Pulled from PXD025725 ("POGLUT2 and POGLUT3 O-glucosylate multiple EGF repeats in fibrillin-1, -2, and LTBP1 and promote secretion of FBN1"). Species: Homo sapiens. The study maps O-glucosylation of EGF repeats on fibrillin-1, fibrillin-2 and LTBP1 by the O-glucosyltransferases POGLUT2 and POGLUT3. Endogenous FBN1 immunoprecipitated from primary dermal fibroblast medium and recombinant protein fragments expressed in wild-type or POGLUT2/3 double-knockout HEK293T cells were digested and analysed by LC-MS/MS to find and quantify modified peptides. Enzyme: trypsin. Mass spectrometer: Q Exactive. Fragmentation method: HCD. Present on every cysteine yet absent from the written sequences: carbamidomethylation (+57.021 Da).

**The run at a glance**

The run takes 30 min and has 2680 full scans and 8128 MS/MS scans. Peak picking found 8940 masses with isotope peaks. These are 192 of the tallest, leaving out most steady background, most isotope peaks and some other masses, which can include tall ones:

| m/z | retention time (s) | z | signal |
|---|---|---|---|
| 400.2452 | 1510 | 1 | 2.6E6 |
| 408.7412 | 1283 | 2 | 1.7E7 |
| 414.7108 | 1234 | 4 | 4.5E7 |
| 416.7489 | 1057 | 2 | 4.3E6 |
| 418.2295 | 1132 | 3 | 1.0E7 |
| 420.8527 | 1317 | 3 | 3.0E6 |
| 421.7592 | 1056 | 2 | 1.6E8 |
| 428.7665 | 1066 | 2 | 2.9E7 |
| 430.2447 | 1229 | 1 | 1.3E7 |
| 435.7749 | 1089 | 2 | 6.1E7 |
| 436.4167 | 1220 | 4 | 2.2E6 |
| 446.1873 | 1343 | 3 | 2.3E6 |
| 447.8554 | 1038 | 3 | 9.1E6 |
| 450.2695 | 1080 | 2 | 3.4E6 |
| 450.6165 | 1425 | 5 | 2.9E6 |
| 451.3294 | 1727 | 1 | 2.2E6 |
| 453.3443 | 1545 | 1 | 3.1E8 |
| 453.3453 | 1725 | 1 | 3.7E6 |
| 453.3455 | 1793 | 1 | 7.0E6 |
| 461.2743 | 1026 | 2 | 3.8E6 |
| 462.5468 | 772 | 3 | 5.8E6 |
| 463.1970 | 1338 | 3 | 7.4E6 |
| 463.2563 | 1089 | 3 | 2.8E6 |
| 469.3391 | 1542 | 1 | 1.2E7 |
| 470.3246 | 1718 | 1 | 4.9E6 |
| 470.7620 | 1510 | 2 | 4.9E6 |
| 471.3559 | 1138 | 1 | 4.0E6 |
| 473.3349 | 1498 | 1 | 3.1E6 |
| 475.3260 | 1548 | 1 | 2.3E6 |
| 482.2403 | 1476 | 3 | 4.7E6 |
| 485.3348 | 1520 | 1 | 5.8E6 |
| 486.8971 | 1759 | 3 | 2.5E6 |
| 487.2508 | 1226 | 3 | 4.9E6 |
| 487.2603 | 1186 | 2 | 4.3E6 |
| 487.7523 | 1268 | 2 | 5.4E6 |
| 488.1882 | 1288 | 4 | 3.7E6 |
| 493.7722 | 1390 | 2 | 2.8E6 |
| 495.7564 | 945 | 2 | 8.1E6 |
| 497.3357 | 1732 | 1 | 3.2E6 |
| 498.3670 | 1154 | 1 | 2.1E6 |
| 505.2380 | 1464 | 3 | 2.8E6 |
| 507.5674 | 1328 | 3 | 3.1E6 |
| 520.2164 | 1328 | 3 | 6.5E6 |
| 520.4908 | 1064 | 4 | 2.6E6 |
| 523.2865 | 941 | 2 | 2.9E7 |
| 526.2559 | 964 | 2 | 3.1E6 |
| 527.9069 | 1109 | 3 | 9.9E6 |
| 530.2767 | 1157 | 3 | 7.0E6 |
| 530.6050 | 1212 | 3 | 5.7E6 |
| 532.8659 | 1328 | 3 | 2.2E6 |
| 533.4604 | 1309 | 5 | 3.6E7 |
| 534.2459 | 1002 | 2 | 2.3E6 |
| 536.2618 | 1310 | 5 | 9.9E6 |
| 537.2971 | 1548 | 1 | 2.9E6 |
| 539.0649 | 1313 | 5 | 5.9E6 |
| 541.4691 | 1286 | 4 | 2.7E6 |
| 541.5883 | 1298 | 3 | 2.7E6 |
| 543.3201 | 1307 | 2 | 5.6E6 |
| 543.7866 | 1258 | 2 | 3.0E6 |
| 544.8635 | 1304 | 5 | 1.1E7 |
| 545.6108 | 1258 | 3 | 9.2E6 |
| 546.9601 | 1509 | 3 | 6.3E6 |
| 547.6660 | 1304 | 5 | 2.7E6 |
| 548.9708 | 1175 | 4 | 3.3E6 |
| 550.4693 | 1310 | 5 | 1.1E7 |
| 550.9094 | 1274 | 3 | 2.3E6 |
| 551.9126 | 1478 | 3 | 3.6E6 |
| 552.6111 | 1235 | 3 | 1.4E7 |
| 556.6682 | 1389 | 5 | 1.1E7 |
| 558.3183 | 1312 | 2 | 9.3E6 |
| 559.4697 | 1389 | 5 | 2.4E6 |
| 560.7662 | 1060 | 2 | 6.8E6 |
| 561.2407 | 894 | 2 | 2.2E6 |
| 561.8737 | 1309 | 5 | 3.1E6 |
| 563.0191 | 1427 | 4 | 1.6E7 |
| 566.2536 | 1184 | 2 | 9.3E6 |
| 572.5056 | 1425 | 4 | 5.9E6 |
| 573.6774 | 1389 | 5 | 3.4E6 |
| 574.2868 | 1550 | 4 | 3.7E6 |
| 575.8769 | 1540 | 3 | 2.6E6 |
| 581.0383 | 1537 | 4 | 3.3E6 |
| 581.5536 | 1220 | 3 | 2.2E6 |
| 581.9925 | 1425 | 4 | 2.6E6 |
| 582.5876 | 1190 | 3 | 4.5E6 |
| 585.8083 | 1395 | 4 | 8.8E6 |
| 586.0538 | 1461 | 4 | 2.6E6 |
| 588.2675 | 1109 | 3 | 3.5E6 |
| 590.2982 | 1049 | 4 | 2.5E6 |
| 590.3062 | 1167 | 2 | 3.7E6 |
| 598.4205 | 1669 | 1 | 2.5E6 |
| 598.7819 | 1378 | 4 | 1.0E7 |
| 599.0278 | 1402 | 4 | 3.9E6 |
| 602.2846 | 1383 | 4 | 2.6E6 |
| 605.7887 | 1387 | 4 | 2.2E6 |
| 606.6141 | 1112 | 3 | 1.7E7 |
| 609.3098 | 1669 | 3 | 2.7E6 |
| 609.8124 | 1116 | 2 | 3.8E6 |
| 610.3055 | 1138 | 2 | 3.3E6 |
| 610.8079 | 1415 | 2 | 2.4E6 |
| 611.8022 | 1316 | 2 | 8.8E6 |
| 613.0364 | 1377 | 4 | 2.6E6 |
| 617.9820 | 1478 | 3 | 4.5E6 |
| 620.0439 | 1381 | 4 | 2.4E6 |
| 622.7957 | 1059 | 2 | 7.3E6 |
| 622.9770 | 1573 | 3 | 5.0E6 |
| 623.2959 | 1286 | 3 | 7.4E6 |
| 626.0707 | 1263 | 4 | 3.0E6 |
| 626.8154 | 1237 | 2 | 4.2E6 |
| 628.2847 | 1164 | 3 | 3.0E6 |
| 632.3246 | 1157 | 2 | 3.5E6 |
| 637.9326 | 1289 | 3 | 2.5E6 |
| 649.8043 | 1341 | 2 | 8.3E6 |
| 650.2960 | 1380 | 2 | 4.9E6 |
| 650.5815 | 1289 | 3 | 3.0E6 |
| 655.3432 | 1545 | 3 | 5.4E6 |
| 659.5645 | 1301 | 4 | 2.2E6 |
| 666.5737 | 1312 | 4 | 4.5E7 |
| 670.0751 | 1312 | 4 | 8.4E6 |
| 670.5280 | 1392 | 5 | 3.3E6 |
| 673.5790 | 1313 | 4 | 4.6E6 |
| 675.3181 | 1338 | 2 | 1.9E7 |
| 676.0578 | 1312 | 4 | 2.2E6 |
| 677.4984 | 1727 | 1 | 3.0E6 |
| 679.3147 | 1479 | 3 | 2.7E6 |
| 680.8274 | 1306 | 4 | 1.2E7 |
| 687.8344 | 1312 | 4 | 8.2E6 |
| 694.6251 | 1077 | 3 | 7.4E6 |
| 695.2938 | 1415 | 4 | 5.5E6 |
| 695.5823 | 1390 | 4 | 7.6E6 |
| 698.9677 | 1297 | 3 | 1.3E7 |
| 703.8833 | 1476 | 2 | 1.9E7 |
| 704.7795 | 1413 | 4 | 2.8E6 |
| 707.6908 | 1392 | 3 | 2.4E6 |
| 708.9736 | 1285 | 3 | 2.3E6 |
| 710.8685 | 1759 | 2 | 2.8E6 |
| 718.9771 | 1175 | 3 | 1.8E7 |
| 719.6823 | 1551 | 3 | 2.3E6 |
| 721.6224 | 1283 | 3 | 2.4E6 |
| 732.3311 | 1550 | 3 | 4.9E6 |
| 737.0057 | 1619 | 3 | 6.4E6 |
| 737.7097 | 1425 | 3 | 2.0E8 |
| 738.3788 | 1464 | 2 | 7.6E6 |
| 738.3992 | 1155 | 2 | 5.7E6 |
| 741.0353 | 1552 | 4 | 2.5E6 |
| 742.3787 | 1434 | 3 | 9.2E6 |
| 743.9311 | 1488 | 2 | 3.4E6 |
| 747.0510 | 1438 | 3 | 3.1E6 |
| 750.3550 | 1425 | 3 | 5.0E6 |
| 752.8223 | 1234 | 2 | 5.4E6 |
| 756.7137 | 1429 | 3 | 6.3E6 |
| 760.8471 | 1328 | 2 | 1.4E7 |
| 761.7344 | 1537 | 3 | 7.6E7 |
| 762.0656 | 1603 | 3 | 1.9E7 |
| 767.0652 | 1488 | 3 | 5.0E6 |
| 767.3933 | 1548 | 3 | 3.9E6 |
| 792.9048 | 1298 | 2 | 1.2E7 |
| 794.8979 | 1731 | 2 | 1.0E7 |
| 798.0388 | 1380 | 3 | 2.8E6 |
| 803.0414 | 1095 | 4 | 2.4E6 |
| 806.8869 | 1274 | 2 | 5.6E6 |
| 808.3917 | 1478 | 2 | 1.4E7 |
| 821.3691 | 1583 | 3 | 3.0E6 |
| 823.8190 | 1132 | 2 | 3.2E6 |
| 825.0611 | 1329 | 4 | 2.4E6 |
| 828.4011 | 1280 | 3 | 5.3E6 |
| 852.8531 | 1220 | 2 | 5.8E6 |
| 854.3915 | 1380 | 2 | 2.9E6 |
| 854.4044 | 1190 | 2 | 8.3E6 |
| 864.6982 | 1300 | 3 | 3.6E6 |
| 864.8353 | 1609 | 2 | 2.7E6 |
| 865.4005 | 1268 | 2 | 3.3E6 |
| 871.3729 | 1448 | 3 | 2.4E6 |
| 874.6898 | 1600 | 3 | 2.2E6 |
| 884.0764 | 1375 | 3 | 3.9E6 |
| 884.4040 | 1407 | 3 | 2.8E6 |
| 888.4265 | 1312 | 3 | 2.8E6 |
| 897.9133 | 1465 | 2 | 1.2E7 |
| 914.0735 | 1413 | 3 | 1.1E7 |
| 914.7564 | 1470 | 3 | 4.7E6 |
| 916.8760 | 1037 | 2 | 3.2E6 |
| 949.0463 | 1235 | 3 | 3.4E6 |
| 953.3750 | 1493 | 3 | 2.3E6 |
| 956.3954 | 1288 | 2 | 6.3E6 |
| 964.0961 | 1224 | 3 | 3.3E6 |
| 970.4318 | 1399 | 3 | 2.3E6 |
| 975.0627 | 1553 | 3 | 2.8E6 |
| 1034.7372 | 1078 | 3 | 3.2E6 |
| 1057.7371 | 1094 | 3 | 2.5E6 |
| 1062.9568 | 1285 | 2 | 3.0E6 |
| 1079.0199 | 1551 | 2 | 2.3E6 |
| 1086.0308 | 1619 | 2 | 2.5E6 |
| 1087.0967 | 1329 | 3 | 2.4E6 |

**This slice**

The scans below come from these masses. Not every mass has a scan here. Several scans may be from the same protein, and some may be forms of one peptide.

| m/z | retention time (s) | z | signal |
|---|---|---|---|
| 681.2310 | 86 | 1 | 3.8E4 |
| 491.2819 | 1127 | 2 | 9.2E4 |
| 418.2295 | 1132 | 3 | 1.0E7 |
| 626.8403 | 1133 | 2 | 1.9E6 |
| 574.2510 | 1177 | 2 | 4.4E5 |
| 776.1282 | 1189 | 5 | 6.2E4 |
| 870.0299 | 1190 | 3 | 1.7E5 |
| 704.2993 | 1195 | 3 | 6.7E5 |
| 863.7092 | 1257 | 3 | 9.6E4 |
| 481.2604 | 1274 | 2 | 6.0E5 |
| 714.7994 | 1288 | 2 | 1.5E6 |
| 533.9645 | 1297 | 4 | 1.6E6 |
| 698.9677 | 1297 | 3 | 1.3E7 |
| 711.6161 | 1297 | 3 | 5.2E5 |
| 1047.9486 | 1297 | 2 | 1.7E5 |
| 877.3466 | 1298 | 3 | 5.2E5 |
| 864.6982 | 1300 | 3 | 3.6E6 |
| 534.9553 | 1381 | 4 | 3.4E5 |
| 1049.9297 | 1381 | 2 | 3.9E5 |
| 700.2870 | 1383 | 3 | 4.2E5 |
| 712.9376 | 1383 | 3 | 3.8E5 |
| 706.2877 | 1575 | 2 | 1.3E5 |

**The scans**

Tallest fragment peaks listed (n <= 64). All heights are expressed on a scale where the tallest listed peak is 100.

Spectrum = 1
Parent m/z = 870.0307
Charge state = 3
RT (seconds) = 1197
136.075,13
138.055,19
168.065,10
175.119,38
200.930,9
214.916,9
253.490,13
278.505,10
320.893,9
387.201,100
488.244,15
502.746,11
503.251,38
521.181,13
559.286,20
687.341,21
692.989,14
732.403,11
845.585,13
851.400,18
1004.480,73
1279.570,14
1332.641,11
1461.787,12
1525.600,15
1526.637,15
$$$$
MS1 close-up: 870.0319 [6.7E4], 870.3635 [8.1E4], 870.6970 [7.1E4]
Sequence: CVNM(ox)IGTYQCSCNPGYQATPDR (0.90)
Peak labels:
- y3, 387.20
- y9, 1004.48
- y1, 175.12
- y6, 687.34
- y5, 559.29
- y4, 488.24
- y13, 1525.60
- b4, 521.18
- immonium Y, 136.08
- y9++, 502.75

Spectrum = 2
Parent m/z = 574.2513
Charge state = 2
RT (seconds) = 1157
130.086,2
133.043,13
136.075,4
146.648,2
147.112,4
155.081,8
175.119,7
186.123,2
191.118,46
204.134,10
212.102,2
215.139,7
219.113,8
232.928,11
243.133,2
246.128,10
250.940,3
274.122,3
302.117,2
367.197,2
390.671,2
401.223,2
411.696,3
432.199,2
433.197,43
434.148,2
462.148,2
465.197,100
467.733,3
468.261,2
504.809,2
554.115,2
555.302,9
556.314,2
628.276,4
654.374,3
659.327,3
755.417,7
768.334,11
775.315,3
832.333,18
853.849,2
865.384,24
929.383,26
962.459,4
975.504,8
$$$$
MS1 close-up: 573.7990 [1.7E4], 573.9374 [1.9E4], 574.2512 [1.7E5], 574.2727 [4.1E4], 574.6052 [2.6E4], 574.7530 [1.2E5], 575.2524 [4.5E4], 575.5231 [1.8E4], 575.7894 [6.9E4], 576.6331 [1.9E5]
Sequence: AFPGM(ox)CTYGK (0.99)
Peak labels:
- y8++, 465.20
- a2, 191.12
- y8-CH4SO++, 433.20
- y8, 929.38
- y8-CH4SO, 865.38
- y7, 832.33
- immonium C(cam), 133.04
- y7-CH4SO, 768.33
- y2, 204.13
- int PG, 155.08
- b2, 219.11
- immonium Y, 136.08
- y1, 147.11
- y5, 628.28
- y6, 775.32
- y1-NH3, 130.09
- y3, 367.20
- int PGM(ox), 302.12
- int PGM(ox)C, 462.15
- y2-H2O, 186.12

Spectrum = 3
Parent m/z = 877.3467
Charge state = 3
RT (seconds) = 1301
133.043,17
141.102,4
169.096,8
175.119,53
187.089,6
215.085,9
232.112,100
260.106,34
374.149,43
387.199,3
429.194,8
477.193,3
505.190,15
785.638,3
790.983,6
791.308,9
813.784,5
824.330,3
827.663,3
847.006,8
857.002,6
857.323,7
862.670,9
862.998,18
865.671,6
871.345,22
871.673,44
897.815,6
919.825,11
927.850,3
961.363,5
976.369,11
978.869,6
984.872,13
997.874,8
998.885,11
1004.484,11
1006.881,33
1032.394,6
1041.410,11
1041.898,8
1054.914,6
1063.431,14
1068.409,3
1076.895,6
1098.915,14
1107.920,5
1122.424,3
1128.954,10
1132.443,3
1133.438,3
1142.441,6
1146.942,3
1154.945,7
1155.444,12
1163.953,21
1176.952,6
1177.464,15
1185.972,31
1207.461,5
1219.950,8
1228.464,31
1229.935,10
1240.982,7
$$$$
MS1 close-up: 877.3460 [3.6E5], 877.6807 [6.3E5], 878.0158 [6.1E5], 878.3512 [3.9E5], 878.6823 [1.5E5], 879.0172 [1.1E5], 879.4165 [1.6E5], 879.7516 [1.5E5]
Sequence: none found

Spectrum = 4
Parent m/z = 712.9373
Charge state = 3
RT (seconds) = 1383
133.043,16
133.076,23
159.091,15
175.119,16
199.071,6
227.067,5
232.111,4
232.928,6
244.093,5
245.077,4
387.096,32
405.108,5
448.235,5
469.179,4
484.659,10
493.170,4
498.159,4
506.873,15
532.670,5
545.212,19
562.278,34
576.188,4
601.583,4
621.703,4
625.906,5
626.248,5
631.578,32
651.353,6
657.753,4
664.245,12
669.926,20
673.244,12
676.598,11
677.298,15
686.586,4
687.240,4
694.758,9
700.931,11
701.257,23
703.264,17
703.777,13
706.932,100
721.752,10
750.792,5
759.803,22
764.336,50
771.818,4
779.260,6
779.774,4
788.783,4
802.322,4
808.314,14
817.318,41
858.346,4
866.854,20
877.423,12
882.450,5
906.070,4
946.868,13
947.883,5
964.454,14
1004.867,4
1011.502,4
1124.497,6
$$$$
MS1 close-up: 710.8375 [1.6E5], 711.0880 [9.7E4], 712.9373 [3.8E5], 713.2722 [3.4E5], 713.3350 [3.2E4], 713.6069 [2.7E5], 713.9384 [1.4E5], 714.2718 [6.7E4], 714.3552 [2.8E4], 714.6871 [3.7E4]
Sequence: EDCVDINECSLSDNLCR and a calcium ion in place of two protons (+37.947 Da), position not fixed by the fragments (0.90)
Peak labels:
- precursor-H2O+++, 706.93
- y6, 764.34
- y13++, 817.32
- y4, 562.28
- y15+++, 631.58
- b3-H2O, 387.10
- y12++, 759.80
- y14++, 866.85
- y16+++, 669.93
- y11++, 703.26
- y1, 175.12
- immonium C(cam), 133.04
- y5, 677.30
- y13-H2O++, 808.31
- y8, 964.45
- y15++, 946.87
- y7, 877.42
- y3, 448.24
- y12-H2O++, 750.79
- b3, 405.11
- b2-H2O, 227.07
- y14-NH3++, 858.35
- b2, 245.08

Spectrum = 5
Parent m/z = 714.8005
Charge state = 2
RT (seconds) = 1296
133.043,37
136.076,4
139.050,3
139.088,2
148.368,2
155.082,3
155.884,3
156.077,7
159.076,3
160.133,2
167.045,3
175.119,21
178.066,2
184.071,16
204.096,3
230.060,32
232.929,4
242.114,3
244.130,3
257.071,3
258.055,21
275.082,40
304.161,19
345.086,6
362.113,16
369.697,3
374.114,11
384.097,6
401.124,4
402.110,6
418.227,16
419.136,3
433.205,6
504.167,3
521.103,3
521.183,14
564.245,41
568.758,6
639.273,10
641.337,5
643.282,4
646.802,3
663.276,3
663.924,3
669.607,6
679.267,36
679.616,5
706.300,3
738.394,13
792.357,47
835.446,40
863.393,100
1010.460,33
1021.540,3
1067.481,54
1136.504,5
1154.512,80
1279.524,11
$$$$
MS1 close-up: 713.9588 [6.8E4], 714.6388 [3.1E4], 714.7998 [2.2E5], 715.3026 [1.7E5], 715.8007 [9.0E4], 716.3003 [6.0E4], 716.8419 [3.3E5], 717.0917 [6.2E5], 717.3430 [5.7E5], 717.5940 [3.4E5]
Sequence: CNSGFALDMEER (0.99)
Peak labels:
- y7, 863.39
- y10, 1154.51
- y9, 1067.48
- y6, 792.36
- y4, 564.25
- b2, 275.08
- a1, 133.04
- y5, 679.27
- y8, 1010.46
- b2-NH3, 258.06
- y1, 175.12
- y2, 304.16
- b3, 362.11
- b4-NH3, 402.11
- b3-NH3, 345.09
- y10-H2O++, 568.76
- y3, 433.21
- y10-H2O, 1136.50
- b4-H2O, 401.12
- b4, 419.14
- b2-H2O, 257.07

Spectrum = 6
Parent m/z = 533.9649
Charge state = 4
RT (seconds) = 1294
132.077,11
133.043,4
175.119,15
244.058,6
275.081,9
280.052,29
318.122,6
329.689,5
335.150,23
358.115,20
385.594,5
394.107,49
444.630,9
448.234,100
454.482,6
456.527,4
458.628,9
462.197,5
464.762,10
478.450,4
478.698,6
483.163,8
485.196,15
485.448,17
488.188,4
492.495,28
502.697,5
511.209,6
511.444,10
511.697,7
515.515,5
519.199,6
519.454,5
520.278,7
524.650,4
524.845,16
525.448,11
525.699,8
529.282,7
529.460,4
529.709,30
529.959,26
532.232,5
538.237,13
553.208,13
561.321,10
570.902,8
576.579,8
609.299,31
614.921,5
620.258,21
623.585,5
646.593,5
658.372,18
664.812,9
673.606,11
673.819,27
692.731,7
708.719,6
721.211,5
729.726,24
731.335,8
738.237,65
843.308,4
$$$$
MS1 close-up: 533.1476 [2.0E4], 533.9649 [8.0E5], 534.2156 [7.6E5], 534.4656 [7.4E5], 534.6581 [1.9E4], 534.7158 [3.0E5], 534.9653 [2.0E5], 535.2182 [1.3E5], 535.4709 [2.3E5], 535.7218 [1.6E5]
Sequence: NCMDIDECERNPLLCR + a calcium ion in place of two protons (+37.947 Da) (site open) (0.90)
Peak labels:
- y3, 448.23
- b11++, 738.24
- y9++, 609.30
- precursor-NH3++++, 529.71
- y10++, 673.82
- precursor-NH3++++ iso1, 529.96
- b11-NH3++, 729.73
- y2, 335.15
- y14+++, 620.26
- y5, 658.37
- y1, 175.12
- y15+++, 673.61
- y4, 561.32
- y7++, 464.76
- b2, 275.08
- y10-H2O++, 664.81
- y11++, 731.34
- y13+++, 576.58
- y8++, 529.28
- y8-H2O++, 520.28
- y2-NH3, 318.12
- y5++, 329.69
- b13++, 843.31
- precursor-H2O++++, 529.46
- immonium C(cam), 133.04

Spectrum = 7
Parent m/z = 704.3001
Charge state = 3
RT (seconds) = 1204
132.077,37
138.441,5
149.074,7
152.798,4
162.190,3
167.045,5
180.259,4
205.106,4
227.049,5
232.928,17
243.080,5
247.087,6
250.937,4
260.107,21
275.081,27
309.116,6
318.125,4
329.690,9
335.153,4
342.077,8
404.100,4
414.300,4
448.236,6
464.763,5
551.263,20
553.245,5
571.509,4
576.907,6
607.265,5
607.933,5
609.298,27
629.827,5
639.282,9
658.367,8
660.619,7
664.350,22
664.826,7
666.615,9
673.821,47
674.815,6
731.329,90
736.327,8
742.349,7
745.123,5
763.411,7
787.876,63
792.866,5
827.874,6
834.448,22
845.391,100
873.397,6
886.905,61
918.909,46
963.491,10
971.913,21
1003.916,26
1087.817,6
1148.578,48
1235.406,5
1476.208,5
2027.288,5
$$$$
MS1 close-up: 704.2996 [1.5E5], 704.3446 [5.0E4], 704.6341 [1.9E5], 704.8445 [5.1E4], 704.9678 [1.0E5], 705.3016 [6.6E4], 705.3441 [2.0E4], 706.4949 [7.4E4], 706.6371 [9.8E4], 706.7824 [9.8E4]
Against scan 6, the neutral mass is about 21.95 Da lighter. Recurring here: that scan's y2, y3, y5, y5++, y7++, y9++, y10++ and y11++.
Sequence: NCM(ox)DIDECERNPLLCR (0.80)
Peak labels:
- y13++, 845.39
- y11++, 731.33
- y12++, 787.88
- y14-CH4SO++, 886.91
- y10++, 673.82
- y14++, 918.91
- y9++, 609.30
- b2, 275.08
- y5++, 329.69
- y5, 658.37
- y3, 448.24
- a2, 247.09
- y7++, 464.76
- y2, 335.15
- y2-NH3, 318.13

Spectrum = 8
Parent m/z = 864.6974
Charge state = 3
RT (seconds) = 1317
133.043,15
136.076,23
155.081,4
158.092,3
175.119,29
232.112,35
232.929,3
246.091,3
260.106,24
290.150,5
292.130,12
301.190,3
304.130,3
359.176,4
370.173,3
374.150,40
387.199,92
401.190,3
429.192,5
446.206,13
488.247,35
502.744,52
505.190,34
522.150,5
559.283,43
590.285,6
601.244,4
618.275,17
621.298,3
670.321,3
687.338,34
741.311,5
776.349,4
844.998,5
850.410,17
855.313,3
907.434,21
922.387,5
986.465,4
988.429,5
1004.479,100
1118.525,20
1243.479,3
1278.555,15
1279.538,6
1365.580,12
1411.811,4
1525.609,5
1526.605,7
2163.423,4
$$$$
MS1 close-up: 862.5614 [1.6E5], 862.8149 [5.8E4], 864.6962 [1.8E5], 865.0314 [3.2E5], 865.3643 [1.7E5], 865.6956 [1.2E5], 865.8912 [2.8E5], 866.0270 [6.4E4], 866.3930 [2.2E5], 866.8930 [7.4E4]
Compared with scan 1, this peptide measures about 16.00 Da lighter. Recurring here: scan 1's y1, y3, y4, y5, y6, y9, y9++ and y13. Shifted by that mass: scan 1's b4 to 505.19.
Sequence: CVNMIGTYQCSCNPGYQATPDR (0.99)
Peak labels:
- y9, 1004.48
- y3, 387.20
- y9++, 502.74
- y5, 559.28
- b3, 374.15
- a2, 232.11
- y4, 488.25
- y6, 687.34
- b4, 505.19
- y1, 175.12
- b2, 260.11
- immonium Y, 136.08
- y8, 907.43
- y10, 1118.53
- y7, 850.41
- b5, 618.28
- a1, 133.04
- y11, 1278.56
- int PGYQ, 446.21
- y12, 1365.58
- int YQ, 292.13
- y13 iso1, 1526.61
- y13, 1525.61
- b8-NH3, 922.39
- y2, 290.15
- b5-NH3, 601.24
- y9-H2O, 986.47
- b7, 776.35
- int NMI, 359.18
- int PG, 155.08
- y6-NH3, 670.32
- y3-NH3, 370.17
- int NM, 246.09
- y1-NH3, 158.09

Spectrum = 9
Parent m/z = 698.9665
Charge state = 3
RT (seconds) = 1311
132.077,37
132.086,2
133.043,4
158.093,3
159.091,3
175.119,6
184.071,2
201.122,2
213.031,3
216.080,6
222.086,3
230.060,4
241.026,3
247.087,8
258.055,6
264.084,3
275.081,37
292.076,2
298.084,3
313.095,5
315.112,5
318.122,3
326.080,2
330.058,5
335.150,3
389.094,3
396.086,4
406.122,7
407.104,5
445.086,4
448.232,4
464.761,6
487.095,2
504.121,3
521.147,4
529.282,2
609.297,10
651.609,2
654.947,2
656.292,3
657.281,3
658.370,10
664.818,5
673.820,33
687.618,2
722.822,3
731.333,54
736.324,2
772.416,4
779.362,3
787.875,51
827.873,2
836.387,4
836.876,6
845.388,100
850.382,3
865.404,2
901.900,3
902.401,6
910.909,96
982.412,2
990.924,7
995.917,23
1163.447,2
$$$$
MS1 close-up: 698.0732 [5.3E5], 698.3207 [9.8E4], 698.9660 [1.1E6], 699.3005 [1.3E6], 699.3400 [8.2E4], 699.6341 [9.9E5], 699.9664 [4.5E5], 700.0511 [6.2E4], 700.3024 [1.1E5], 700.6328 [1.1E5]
Against scan 6, this peptide measures about 37.95 Da lighter. Recurring here: scan 6's y2, y3, y5, y7++, y8++, y9++, y10++ and y11++.
Sequence: NCMDIDECERNPLLCR (0.98)
Peak labels:
- y13++, 845.39
- y14++, 910.91
- y11++, 731.33
- y12++, 787.88
- b2, 275.08
- y10++, 673.82
- y5, 658.37
- y9++, 609.30
- a2, 247.09
- b3, 406.12
- y15++, 990.92
- y14-NH3++, 902.40
- y13-NH3++, 836.88
- b2-NH3, 258.06
- y1, 175.12
- y7++, 464.76
- y10-H2O++, 664.82
- int CMD, 407.10
- y6, 772.42
- y3, 448.23
- immonium C(cam), 133.04
- b4, 521.15
- y13-H2O++, 836.39
- int CM-CO, 264.08
- y1-NH3, 158.09
- y11-NH3++, 722.82
- y2-NH3, 318.12
- b4-NH3, 504.12
- y14-H2O++, 901.90
- y2, 335.15
- y12-NH3++, 779.36
- b3-NH3, 389.09
- y15-NH3++, 982.41
- y8++, 529.28
- int CM, 292.08

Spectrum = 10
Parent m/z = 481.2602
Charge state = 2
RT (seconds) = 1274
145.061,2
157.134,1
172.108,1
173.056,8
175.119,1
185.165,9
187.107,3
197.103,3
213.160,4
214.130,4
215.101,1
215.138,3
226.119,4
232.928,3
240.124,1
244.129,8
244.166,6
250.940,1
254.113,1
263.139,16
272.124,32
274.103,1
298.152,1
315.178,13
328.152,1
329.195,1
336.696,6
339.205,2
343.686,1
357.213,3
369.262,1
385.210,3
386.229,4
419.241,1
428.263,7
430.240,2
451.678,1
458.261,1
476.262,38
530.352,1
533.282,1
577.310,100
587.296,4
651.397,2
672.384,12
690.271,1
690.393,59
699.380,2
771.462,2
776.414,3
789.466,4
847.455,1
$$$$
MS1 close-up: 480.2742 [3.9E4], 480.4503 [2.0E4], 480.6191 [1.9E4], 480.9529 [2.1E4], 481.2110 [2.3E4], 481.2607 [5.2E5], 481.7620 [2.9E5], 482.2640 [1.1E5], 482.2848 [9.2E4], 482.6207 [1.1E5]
Sequence: GDVLTGRPF (0.99)
Peak labels:
- y5, 577.31
- y6, 690.39
- y4, 476.26
- b3, 272.12
- y2, 263.14
- int TGR, 315.18
- y6-H2O, 672.38
- int VL-CO, 185.17
- b2, 173.06
- a3, 244.13
- int LTGR, 428.26
- y6-H2O++, 336.70
- int GR, 214.13
- y7, 789.47
- int VL, 213.16
- y7-H2O++, 386.23
- b4, 385.21
- int LT, 215.14
- int DV-CO, 187.11
- a4, 357.21
- a2, 145.06
- b7, 699.38
- y3, 419.24
- b3-H2O, 254.11
- int DV, 215.10

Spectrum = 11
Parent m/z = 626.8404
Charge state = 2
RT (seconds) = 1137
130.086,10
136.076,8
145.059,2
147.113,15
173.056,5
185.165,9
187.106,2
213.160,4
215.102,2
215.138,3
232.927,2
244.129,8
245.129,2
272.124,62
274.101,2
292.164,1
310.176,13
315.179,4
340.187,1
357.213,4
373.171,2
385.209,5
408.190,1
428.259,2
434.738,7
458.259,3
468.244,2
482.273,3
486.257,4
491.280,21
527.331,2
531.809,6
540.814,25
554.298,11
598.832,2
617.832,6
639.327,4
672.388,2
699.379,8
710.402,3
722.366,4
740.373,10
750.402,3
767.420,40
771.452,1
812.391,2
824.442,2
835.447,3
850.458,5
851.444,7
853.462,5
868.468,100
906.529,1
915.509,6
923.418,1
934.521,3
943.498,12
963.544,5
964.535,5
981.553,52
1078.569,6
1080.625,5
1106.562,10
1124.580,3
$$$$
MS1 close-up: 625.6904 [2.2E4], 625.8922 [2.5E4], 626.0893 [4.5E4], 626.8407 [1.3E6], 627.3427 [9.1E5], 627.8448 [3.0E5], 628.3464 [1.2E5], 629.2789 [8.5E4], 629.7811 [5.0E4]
Compared with scan 10, this peptide measures about 291.16 Da heavier. Shared peaks include that scan's b2, b3, b4 and b7. Shifted by that mass: scan 10's y2 to 554.30 (y4 here), y3 to 710.40 (y5 here), y4 to 767.42 (y6 here), y5 to 868.47 (y7 here), y6 to 981.55 (y8 here).
Sequence: GDVLTGRPFYK (0.99)
Peak labels:
- y7, 868.47
- b3, 272.12
- y8, 981.55
- y6, 767.42
- y9++, 540.81
- y8++, 491.28
- y1, 147.11
- y2, 310.18
- b9, 943.50
- y4, 554.30
- b10, 1106.56
- y1-NH3, 130.09
- int VL-CO, 185.17
- b7, 699.38
- immonium Y, 136.08
- a3, 244.13
- y7++, 434.74
- y7-NH3, 851.44
- a10, 1078.57
- y9-H2O++, 531.81
- precursor-H2O++, 617.83
- a9, 915.51
- y7-H2O, 850.46
- y8-NH3, 964.54
- y8-H2O, 963.54
- b2, 173.06
- b4, 385.21
- y9, 1080.63
- int TGR, 315.18
- int VL, 213.16
- b5, 486.26
- a4, 357.21
- y8-H2O++, 482.27
- int LT, 215.14
- a5, 458.26
- y5, 710.40
- int DV-CO, 187.11
- int LTGR, 428.26
- a2, 145.06
- int PF, 245.13
- b5-H2O, 468.24
- int DV, 215.10
- int PFY, 408.19
- y2-H2O, 292.16

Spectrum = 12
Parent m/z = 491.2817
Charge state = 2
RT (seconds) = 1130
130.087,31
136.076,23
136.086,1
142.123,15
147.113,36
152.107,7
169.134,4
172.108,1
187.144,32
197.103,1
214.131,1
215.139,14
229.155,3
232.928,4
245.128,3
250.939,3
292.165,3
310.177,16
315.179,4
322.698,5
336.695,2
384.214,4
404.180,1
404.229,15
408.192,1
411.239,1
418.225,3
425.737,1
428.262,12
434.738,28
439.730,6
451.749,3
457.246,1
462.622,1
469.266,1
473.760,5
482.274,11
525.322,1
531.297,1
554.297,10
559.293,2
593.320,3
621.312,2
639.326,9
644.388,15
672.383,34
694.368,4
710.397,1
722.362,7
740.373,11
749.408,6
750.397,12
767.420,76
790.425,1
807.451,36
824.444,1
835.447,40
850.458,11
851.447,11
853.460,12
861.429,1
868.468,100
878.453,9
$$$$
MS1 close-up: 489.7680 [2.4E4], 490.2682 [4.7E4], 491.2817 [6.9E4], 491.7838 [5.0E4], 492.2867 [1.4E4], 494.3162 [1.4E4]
Compared with scan 11, the neutral mass is about 271.12 Da lighter. Recurring here: that scan's y1, y2, y4, y5, y6, y7 and y7++. Moved by the same mass: scan 11's b5 to 215.14 (b2 here), b7 to 428.26 (b4 here), b9 to 672.38 (b6 here), b10 to 835.45 (b7 here).
Sequence: LTGRPFYK (0.99)
Peak labels:
- y7, 868.47
- y6, 767.42
- b7, 835.45
- y1, 147.11
- a7, 807.45
- b6, 672.38
- a2, 187.14
- y1-NH3, 130.09
- y7++, 434.74
- immonium Y, 136.08
- y2, 310.18
- a6, 644.39
- b2, 215.14
- y6-NH3, 750.40
- b4, 428.26
- y7-NH3, 851.45
- y7-H2O, 850.46
- precursor-H2O++, 482.27
- y4, 554.30
- int TGR, 315.18
- y6++, 384.21
- y2-H2O, 292.17
- int PF, 245.13
- b7++, 418.23
- b6++, 336.70
- int PFY, 408.19
- int GR, 214.13
- y3, 457.25
- y5, 710.40
- y7-H2O++, 425.74
- b4-NH3, 411.24

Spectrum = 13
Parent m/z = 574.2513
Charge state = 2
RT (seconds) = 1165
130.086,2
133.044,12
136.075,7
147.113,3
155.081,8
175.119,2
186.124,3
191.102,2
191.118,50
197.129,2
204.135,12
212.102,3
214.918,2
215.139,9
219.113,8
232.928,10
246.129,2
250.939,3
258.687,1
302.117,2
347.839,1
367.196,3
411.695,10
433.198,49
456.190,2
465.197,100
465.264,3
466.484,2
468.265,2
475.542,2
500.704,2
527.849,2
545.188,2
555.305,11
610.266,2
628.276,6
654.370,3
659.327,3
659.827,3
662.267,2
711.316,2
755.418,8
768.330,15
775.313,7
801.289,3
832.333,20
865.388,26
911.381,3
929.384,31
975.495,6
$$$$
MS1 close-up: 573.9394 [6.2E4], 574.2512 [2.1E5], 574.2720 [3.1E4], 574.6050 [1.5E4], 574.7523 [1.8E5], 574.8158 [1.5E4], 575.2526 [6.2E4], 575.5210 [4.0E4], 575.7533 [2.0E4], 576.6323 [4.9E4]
Same precursor as scan 2 and at about the same time. Shared peaks include scan 2's y1, y2, y3, y5, y6, y7, y8 and y8++.
Sequence: AFPGM(ox)CTYGK (0.99)
Peak labels:
- y8++, 465.20
- a2, 191.12
- y8-CH4SO++, 433.20
- y8, 929.38
- y8-CH4SO, 865.39
- y7, 832.33
- y7-CH4SO, 768.33
- immonium C(cam), 133.04
- y2, 204.14
- int PG, 155.08
- b2, 219.11
- immonium Y, 136.08
- y6, 775.31
- y5, 628.28
- y3, 367.20
- y2-H2O, 186.12
- y8-H2O, 911.38
- y1, 147.11
- int PGM(ox), 302.12
- y6-CH4SO, 711.32
- y8-H2O++, 456.19
- y1-NH3, 130.09
- y5-H2O, 610.27

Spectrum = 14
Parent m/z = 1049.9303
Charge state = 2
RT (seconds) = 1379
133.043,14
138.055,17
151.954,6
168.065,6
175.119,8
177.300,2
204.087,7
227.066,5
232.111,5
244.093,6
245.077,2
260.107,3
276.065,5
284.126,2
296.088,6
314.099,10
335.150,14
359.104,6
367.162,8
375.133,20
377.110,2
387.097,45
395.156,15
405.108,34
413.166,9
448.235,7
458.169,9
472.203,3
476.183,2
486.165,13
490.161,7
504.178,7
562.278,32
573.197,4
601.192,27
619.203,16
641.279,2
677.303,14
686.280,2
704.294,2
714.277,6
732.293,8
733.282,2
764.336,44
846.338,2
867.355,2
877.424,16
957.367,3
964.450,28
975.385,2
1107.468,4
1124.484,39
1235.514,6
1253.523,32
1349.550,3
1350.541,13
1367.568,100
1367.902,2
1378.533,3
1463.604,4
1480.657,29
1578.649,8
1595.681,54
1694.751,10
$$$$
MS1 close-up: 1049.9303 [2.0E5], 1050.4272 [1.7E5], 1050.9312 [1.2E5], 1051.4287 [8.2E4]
Relative to scan 4, this peptide measures about 37.94 Da lighter. The peaks in common include that scan's b3, y1, y3, y4, y5, y6, y7 and y8.
Sequence: EDCVDINECSLSDNLCR (0.99)
Peak labels:
- y11, 1367.57
- y13, 1595.68
- b3-H2O, 387.10
- y6, 764.34
- y9, 1124.48
- b3, 405.11
- y4, 562.28
- y10, 1253.52
- y12, 1480.66
- y8, 964.45
- b5-H2O, 601.19
- int DCV, 375.13
- b5, 619.20
- y7, 877.42
- immonium C(cam), 133.04
- y2, 335.15
- y5, 677.30
- y11-NH3, 1350.54
- b4-H2O, 486.17
- y14, 1694.75
- y1, 175.12
- y13-NH3, 1578.65
- b6, 732.29
- b4, 504.18
- int DCVD, 490.16
- y3, 448.24
- y10-H2O, 1235.51
- int NE, 244.09
- b6-H2O, 714.28
- int CV-CO, 232.11
- int DC, 276.07
- b2-H2O, 227.07
- y9-NH3, 1107.47
- int CV, 260.11
- y11-H2O, 1349.55
- b8-H2O, 957.37
- int DINE, 472.20
- a4, 476.18
- b7, 846.34
- a6, 704.29
- b2, 245.08
- b8, 975.39
- a3, 377.11

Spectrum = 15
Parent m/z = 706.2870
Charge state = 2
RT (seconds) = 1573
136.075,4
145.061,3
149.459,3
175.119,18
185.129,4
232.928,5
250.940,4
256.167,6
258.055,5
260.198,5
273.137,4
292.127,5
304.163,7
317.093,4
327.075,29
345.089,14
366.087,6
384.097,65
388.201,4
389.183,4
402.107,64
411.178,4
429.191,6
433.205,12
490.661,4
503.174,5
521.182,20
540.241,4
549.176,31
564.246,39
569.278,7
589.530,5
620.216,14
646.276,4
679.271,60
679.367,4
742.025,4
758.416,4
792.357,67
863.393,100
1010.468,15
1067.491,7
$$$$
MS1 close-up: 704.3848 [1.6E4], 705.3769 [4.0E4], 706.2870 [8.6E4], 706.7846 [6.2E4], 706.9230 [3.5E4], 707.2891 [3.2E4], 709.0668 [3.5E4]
Compared with scan 5, this peptide measures about 17.03 Da lighter. Recurring here: scan 5's y2, y3, y4, y5, y6, y7, y8 and y9. Moved by the same mass: scan 5's b2 to 258.06, b3 to 345.09, b4 to 402.11.
Sequence: CN(-nh3)SGFALDMEER (0.75)
Peak labels:
- y7, 863.39
- y6, 792.36
- b4-H2O, 384.10
- b4, 402.11
- y5, 679.27
- y4, 564.25
- b5, 549.18
- b3-H2O, 327.08
- a5, 521.18
- y1, 175.12
- y8, 1010.47
- b3, 345.09
- b6, 620.22
- y3, 433.21
- y9, 1067.49
- y2, 304.16
- b2, 258.06
- int SGF, 292.13
- a3, 317.09
- int AL, 185.13
- int SG, 145.06

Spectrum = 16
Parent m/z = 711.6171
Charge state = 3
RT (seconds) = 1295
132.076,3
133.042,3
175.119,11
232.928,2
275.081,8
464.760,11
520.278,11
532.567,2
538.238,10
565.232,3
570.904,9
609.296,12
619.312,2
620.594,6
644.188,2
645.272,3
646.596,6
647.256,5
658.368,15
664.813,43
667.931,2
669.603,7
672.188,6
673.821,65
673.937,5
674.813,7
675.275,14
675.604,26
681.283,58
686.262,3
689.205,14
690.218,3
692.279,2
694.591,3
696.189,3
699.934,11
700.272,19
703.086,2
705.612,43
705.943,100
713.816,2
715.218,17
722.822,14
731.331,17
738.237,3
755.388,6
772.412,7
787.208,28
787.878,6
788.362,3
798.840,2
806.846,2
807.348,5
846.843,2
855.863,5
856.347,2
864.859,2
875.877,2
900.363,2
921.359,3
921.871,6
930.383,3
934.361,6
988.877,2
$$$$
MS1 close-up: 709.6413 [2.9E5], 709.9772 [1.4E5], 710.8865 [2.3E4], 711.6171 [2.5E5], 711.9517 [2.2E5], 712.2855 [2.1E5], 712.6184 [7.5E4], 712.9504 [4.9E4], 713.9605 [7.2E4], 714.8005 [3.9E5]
The same neutral mass as scan 6, in a different charge state and at about the same time. Recurring here: that scan's b2, b11++, y1, y5, y7++, y9++, y10++ and y11++.
Sequence: NCMDIDECERNPLLCR with a calcium ion in place of two protons (+37.947 Da); the site is not settled (0.90)
Peak labels:
- precursor-NH3+++, 705.94
- y10++, 673.82
- y10-H2O++, 664.81
- precursor-H2O+++, 705.61
- b6, 787.21
- y11++, 731.33
- y5, 658.37
- y11-NH3++, 722.82
- y9++, 609.30
- y8-H2O++, 520.28
- y1, 175.12
- y7++, 464.76
- b2, 275.08
- y6, 772.41
- y6-NH3, 755.39
- y12++, 787.88
- b11++, 738.24
- y14-NH3++, 921.36
- immonium C(cam), 133.04

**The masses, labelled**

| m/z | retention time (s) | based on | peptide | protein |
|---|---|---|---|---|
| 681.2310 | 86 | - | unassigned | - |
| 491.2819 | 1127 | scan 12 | LTGRPFYK | FBN2 |
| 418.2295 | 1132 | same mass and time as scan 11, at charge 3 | GDVLTGRPFYK | FBN2 |
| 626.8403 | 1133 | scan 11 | GDVLTGRPFYK | FBN2 |
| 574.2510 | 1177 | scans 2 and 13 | AFPGM(ox)CTYGK | FBN2 |
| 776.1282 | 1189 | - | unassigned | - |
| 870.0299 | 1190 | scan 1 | CVNM(ox)IGTYQCSCNPGYQATPDR | FBN2 |
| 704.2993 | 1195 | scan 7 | NCM(ox)DIDECERNPLLCR (uncertain) | FBN2, if the peptide is right |
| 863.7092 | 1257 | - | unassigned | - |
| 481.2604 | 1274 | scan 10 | GDVLTGRPF | FBN2 |
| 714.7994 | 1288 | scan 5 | CNSGFALDMEER | FBN2 |
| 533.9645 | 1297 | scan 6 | NCMDIDECERNPLLCR + a calcium ion in place of two protons (+37.947 Da) (site open) | FBN2 |
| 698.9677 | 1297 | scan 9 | NCMDIDECERNPLLCR | FBN2 |
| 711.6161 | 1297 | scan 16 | NCMDIDECERNPLLCR + a calcium ion in place of two protons (+37.947 Da) (site open) | FBN2 |
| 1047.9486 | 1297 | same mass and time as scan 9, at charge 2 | NCMDIDECERNPLLCR | FBN2 |
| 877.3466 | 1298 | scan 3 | unassigned | - |
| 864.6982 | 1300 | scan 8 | CVNMIGTYQCSCNPGYQATPDR | FBN2 |
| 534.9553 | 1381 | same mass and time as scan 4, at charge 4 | EDCVDINECSLSDNLCR, carrying a calcium ion in place of two protons (+37.947 Da) at an undetermined site | FBN2 |
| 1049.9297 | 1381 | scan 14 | EDCVDINECSLSDNLCR | FBN2 |
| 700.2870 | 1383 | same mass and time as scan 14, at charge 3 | EDCVDINECSLSDNLCR | FBN2 |
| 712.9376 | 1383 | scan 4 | EDCVDINECSLSDNLCR with a calcium ion in place of two protons (+37.947 Da) (unlocalised) | FBN2 |
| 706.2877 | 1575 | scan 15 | CN(-nh3)SGFALDMEER (uncertain) | FBN2, if the peptide is right |

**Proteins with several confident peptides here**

- Scans 1, 2, 4, 5, 6, 8, 9, 10, 11, 12, 13, 14 and 16: 8 peptides of Fibrillin-2 (FBN2, P35556). These scans cover residues 1062-1072, 1079-1088, 1100-1111, 1155-1170, 1196-1212 and 1216-1237 of its 2912 residues. Scans 7 and 15 may belong here too.